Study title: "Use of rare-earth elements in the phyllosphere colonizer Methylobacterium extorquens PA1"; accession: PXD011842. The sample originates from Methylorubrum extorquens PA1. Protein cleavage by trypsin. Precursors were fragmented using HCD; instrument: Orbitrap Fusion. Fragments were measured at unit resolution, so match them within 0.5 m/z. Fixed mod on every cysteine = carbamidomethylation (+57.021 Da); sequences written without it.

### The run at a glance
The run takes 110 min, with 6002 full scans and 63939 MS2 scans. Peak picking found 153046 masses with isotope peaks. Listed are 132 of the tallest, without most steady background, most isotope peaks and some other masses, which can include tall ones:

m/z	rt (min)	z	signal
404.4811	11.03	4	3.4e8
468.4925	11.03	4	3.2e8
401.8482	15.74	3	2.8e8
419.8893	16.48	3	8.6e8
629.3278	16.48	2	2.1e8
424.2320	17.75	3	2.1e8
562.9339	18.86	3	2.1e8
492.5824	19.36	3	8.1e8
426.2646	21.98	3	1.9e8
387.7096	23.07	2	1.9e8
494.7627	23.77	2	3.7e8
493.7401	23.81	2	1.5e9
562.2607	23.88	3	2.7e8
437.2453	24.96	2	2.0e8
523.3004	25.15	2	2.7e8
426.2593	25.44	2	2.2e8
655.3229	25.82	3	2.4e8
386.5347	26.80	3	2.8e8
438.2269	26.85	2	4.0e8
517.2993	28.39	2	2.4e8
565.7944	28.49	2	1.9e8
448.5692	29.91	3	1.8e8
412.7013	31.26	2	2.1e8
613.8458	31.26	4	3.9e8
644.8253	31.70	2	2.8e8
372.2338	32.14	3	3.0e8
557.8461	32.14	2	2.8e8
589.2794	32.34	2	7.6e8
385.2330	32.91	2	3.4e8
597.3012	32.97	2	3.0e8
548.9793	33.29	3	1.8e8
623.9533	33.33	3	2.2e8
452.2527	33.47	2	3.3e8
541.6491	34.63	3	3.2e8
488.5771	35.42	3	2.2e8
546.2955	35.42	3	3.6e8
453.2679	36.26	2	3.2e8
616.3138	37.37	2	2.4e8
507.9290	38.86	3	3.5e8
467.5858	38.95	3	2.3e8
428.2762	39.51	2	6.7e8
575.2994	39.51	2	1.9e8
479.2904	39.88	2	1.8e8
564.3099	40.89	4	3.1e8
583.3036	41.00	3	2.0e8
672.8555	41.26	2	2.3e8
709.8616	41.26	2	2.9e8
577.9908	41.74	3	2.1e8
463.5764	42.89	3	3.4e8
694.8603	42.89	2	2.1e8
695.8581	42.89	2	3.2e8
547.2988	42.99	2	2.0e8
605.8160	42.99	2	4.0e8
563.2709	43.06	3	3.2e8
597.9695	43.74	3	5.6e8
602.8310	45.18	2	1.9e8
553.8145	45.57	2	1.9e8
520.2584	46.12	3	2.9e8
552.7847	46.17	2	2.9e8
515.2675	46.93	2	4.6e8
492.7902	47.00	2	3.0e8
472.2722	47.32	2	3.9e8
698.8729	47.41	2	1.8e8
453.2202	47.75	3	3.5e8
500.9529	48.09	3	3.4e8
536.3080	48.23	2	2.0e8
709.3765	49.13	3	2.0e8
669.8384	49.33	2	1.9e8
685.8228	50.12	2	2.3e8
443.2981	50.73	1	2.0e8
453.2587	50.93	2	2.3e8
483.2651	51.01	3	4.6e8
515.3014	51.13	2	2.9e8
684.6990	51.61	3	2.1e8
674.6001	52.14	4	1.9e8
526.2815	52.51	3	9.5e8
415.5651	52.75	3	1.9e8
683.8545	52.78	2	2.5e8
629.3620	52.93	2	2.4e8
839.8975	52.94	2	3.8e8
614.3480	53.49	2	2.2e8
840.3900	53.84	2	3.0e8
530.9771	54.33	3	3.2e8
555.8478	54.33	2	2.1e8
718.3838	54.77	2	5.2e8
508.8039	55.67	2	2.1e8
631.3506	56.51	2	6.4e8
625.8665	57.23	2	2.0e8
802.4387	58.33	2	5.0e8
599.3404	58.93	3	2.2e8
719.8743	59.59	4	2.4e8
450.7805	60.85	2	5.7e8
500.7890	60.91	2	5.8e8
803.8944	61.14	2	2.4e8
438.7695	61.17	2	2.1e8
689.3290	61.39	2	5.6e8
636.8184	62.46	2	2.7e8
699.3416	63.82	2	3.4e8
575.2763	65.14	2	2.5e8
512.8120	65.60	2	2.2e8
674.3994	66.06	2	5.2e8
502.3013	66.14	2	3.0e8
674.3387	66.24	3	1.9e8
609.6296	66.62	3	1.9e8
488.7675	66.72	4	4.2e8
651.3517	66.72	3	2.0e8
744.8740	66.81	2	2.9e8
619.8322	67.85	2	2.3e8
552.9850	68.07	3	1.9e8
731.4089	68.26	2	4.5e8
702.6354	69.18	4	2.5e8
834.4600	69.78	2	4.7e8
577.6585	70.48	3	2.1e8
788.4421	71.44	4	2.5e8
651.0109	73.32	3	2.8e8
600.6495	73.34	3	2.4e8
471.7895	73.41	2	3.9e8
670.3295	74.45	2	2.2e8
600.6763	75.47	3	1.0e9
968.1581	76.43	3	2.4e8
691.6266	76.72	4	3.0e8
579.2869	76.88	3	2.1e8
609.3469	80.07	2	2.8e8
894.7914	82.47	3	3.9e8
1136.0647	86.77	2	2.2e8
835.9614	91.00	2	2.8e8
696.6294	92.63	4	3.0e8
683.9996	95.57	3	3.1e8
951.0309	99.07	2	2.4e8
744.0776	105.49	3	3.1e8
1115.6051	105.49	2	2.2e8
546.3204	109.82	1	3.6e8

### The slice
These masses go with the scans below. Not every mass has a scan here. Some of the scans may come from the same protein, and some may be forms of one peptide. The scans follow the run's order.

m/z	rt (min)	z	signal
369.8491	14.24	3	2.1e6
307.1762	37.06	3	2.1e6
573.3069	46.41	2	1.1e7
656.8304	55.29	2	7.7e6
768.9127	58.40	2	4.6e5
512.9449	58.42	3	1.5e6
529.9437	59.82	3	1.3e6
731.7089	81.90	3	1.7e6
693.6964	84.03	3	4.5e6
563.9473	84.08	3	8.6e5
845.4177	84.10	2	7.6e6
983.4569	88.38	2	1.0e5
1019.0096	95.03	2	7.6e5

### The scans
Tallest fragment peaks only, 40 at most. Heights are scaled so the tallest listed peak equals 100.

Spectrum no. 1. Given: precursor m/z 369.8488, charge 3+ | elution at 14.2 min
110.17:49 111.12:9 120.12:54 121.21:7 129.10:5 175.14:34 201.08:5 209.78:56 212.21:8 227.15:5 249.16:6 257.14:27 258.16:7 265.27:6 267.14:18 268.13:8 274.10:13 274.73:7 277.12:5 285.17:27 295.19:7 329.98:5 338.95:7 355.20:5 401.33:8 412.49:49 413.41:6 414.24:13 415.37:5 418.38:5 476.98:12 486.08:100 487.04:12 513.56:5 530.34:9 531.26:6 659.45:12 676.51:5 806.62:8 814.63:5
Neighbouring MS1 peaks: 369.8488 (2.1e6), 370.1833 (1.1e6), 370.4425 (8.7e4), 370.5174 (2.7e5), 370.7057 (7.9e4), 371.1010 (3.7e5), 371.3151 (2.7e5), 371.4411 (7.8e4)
Interpreted peaks:
y1 +R: 175.14
y3 +SR: 418.38
y3 2+: 209.78
y4 2+ +E: 274.10
y5 +E: 676.51
y5 2+: 338.95
y6 2+ +F: 412.49
y7 2+ +F: 486.08
b2 +HF: 285.17
y3-NH3: 401.33
y4-NH3: 530.34
y4-H2O 2+: 265.27
y7-H2O 2+: 476.98
b2-H2O: 267.14
b3-H2O: 414.24
a2: 257.14
imm. H: 110.17
imm. F: 120.12
b3-H2O isotope: 415.37
Best hit: HFFEESRR
Estimated probability: 99%

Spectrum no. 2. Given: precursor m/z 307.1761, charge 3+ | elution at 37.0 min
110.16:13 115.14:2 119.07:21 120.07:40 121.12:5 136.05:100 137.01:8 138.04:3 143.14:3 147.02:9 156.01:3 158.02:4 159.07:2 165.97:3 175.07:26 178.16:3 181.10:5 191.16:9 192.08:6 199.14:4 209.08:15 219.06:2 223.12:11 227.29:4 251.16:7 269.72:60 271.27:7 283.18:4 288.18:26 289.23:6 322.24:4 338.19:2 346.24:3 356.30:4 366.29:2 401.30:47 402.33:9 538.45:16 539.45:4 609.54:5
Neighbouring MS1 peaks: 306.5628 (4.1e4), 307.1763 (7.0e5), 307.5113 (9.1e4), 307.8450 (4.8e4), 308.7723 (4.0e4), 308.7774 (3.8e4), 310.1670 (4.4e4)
Interpreted peaks:
y1 +R: 175.07
y2 +L: 288.18
y3 +I: 401.30
y4 +H: 538.45
y4 2+: 269.72
y5 +A: 609.54
a2: 283.18
imm. H: 110.16
imm. F: 120.07
imm. Y: 136.05
y3 isotope: 402.33
y4 isotope: 539.45
Best hit: YFAHILR
Estimated probability: 99%

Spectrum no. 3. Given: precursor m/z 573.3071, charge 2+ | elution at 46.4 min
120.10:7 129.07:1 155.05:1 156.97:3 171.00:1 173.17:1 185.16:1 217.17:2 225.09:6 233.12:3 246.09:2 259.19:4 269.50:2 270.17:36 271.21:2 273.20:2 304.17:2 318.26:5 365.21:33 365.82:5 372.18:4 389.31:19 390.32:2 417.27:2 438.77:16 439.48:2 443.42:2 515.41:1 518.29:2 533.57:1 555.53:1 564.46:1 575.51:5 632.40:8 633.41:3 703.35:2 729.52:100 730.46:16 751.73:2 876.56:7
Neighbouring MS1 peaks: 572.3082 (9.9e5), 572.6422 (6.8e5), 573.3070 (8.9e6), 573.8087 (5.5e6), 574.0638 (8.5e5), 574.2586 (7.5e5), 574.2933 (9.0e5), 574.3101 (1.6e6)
Interpreted peaks:
y6: 575.51
y7 +G: 632.40
y8 +P: 729.52
y8 2+: 365.21
y9 +F: 876.56
y9 2+: 438.77
b3 +VGL: 270.17
b4 +F: 417.27
a4: 389.31
imm. F: 120.10
y7 isotope: 633.41
y8 isotope: 730.46
Best hit: VGLFPGGGGTQR
Estimated probability: 99%

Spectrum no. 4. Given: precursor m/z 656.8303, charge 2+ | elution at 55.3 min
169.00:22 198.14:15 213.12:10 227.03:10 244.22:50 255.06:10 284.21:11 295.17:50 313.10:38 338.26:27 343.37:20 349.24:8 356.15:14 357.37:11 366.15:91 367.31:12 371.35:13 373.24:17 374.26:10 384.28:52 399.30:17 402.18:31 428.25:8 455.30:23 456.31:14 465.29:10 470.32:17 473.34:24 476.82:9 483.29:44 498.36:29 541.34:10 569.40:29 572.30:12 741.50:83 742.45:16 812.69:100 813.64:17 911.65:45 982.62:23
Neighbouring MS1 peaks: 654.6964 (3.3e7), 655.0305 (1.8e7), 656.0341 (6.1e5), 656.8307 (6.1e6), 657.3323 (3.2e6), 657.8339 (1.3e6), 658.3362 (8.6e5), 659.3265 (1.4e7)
Interpreted peaks:
y3 +VPK: 343.37
y6 +PWD: 741.50
y6 2+: 371.35
y7 +A: 812.69
y8 +V: 911.65
y9 +A: 982.62
b5: 402.18
b7 +VA: 572.30
b5-H2O: 384.28
b6-H2O: 483.29
a6: 473.34
y2 or b3: 244.22
y6 isotope: 742.45
y7 isotope: 813.64
Best hit: EGGSAVAPWDVPK
Estimated probability: 99%

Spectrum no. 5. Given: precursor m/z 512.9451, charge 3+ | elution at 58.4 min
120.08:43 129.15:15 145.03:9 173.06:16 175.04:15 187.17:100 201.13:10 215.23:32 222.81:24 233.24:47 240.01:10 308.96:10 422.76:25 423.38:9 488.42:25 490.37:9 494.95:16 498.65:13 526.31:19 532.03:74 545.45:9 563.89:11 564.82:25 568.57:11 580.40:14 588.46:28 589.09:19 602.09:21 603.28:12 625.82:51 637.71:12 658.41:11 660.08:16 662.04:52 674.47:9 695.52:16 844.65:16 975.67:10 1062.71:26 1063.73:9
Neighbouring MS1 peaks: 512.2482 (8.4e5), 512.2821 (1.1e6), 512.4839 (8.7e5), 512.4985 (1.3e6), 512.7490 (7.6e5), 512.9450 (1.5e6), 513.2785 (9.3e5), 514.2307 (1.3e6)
Interpreted peaks:
y1 +R: 175.04
y5: 545.45
y6 +I: 658.41
y8 +GE: 844.65
y8 2+: 422.76
y9 +M: 975.67
y9 2+: 488.42
y10 +S: 1062.71
y10 2+: 532.03
y11 2+ +I: 588.46
y12 2+ +F: 662.04
b2 +TL: 215.23
b12-H2O 2+: 637.71
a2: 187.17
imm. F: 120.08
y10 isotope: 1063.73
Best hit: TLFISMGEINKGAR
Estimated probability: 99%

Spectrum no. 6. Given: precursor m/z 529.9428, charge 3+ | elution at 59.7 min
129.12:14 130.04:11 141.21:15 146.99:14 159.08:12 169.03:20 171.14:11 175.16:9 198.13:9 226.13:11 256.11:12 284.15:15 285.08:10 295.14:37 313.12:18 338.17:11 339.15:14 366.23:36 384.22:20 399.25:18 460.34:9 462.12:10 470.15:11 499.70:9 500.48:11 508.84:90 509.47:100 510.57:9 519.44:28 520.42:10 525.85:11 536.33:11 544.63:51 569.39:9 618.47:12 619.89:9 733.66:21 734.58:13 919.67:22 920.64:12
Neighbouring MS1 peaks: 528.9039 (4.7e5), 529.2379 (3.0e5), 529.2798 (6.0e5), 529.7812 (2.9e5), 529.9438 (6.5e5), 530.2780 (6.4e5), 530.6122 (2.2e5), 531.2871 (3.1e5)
Interpreted peaks:
y4: 519.44
y5 +V: 618.47
y6 +D: 733.66
y7 +W: 919.67
y7 2+: 460.34
y8 2+ +P: 508.84
y9 2+ +A: 544.63
y1-H2O: 129.12
b3-H2O: 226.13
b4-H2O: 313.12
b5-H2O: 384.22
imm. W: 159.08
y4 isotope: 520.42
y6 isotope: 734.58
y7 isotope: 920.64
Best hit: EGGSAVAPWDVPKFK
Estimated probability: 99%

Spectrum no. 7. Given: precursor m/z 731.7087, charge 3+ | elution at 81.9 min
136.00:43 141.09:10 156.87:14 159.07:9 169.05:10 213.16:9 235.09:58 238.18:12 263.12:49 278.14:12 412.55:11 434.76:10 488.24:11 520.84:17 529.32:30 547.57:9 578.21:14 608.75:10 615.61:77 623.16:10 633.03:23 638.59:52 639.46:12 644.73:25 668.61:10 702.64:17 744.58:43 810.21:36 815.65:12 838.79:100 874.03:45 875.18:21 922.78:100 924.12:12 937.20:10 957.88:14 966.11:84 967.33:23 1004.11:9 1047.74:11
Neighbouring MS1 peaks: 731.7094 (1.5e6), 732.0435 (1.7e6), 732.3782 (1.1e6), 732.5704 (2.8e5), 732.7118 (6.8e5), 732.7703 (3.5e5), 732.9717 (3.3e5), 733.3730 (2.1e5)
Interpreted peaks:
y9 2+: 529.32
y12 2+ +MIW: 744.58
y13 2+ +M: 810.21
y14 2+ +G: 838.79
y15 2+ +A: 874.03
y16 2+ +P: 922.78
y16 3+: 615.61
y17 2+ +S: 966.11
y18 2+ +Y: 1047.74
b2 +VY: 263.12
a2: 235.09
imm. Y: 136.00
imm. W: 159.07
Best hit: VYSPAGMMIWPPANAIYRR
Estimated probability: 90%

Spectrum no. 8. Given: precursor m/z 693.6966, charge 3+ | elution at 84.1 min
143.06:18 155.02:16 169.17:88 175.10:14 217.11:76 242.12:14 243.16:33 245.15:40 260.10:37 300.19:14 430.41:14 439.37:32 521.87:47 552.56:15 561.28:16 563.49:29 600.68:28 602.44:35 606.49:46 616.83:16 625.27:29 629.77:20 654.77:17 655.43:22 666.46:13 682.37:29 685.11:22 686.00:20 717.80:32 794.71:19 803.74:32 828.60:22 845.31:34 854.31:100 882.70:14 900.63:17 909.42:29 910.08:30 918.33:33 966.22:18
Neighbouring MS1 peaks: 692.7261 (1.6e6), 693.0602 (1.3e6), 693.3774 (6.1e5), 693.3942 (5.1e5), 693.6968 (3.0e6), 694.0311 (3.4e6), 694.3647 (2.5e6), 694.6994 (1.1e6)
Interpreted peaks:
y1 +R: 175.10
y5: 602.44
y7 2+ +FK: 439.37
y9 2+ +ML: 561.28
y10 2+ +Q: 625.27
y11 2+ +L: 682.37
y12 2+ +A: 717.80
y14 2+ +GD: 803.74
y15 2+ +T: 854.31
y16 2+ +Q: 918.33
b2 +LM: 245.15
y9-H2O 2+: 552.56
y14-H2O 2+: 794.71
b12-H2O 2+: 666.46
a2: 217.11
Best hit: LMQTGDALQMLFKGEQIR
Estimated probability: 99%

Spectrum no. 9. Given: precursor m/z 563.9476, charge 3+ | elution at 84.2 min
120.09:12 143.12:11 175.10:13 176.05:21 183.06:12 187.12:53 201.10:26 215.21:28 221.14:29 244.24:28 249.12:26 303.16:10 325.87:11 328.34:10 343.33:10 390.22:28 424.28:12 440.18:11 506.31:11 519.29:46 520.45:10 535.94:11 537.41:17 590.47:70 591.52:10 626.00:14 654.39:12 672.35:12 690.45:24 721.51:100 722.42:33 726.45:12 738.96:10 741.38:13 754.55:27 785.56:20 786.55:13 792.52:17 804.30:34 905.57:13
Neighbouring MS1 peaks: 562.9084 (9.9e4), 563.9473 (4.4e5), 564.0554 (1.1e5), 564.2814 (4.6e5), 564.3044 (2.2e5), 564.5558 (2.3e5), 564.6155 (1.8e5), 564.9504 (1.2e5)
Interpreted peaks:
y1 +R: 175.10
y3 +GA: 303.16
y4 +S: 390.22
y5 +E: 519.29
y6 +A: 590.47
y8 +AM: 792.52
y9 +L: 905.57
b2 +FT: 249.12
b6: 672.35
b7 +L: 785.56
b3-H2O: 328.34
b6-H2O: 654.39
a2: 221.14
y7 or y14 2+: 721.51
imm. F: 120.09
y5 isotope: 520.45
y6 isotope: 591.52
b7 isotope: 786.55
Best hit: FTPPDNLLAMAESGAR
Estimated probability: 99%

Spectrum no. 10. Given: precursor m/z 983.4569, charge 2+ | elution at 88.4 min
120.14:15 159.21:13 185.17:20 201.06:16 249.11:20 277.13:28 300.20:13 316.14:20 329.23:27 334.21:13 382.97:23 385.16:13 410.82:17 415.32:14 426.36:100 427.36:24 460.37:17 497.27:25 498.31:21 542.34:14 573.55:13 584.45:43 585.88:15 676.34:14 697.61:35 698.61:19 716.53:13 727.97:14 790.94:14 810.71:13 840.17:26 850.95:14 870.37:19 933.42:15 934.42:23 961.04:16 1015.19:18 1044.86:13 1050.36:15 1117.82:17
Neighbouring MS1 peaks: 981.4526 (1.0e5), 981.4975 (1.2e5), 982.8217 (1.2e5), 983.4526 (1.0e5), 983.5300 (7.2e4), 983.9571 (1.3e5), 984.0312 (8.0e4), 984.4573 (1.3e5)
Interpreted peaks:
y3 +PGR: 329.23
y4 +M: 460.37
y8: 933.42
y10 +AL: 1117.82
b2 +FE: 277.13
a2: 249.11
imm. W: 159.21
Best hit: FETDADGIALATWDMPGR
Estimated probability: 90%

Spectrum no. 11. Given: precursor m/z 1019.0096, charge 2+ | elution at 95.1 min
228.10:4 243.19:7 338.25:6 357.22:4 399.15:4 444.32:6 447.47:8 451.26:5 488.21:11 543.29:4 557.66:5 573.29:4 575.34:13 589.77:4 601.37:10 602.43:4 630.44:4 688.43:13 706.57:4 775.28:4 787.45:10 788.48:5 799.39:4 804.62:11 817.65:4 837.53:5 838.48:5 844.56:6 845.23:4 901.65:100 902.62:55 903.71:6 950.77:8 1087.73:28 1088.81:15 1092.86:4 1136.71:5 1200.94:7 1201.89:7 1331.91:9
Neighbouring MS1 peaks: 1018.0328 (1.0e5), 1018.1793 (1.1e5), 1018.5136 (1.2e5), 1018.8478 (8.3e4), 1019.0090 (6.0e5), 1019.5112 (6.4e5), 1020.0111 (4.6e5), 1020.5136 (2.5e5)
Interpreted peaks:
y2 +YR: 338.25
y3 +I: 451.26
y7: 804.62
y8 +P: 901.65
y9 +W: 1087.73
y10 +I: 1200.94
y11 +M: 1331.91
y15 2+: 844.56
b4: 447.47
b6 +AG: 575.34
b7 +M: 706.57
b8 +M: 837.53
b9 +I: 950.77
b10 +W: 1136.71
b7-H2O: 688.43
y8 isotope: 902.62
y9 isotope: 1088.81
Best hit: VYSPAGMMIWPPANAIYR
Estimated probability: 99%

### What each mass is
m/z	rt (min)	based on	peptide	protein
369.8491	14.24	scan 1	HFFEESRR	enoyl-CoA hydratase (A0A1S1P2N7)
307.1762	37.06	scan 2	YFAHILR	enoyl-CoA hydratase (A0A1S1P2N7)
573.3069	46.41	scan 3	VGLFPGGGGTQR	enoyl-CoA hydratase (A0A1S1P2N7)
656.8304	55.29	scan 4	EGGSAVAPWDVPK	enoyl-CoA hydratase (A0A1S1P2N7)
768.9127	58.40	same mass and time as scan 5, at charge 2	TLFISMGEINKGAR	enoyl-CoA hydratase (A0A1S1P2N7)
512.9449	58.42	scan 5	TLFISMGEINKGAR	enoyl-CoA hydratase (A0A1S1P2N7)
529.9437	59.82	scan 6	EGGSAVAPWDVPKFK	enoyl-CoA hydratase (A0A1S1P2N7)
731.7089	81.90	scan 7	VYSPAGMMIWPPANAIYRR	enoyl-CoA hydratase (A0A1S1P2N7)
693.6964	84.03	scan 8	LMQTGDALQMLFKGEQIR	enoyl-CoA hydratase (A0A1S1P2N7)
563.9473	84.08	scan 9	FTPPDNLLAMAESGAR	a variant or close relative of enoyl-CoA hydratase (A0A1S1P2N7)
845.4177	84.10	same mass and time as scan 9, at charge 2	FTPPDNLLAMAESGAR	a variant or close relative of enoyl-CoA hydratase (A0A1S1P2N7)
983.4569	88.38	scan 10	FETDADGIALATWDMPGR	enoyl-CoA hydratase (A0A1S1P2N7)
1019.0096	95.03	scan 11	VYSPAGMMIWPPANAIYR	enoyl-CoA hydratase (A0A1S1P2N7)

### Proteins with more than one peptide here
- Scans 1, 2, 3, 4, 5, 6, 7, 8, 9, 10 and 11: 11 peptides of enoyl-CoA hydratase (BK022_15555, A0A1S1P2N7, Methylorubrum extorquens) or of its close relatives.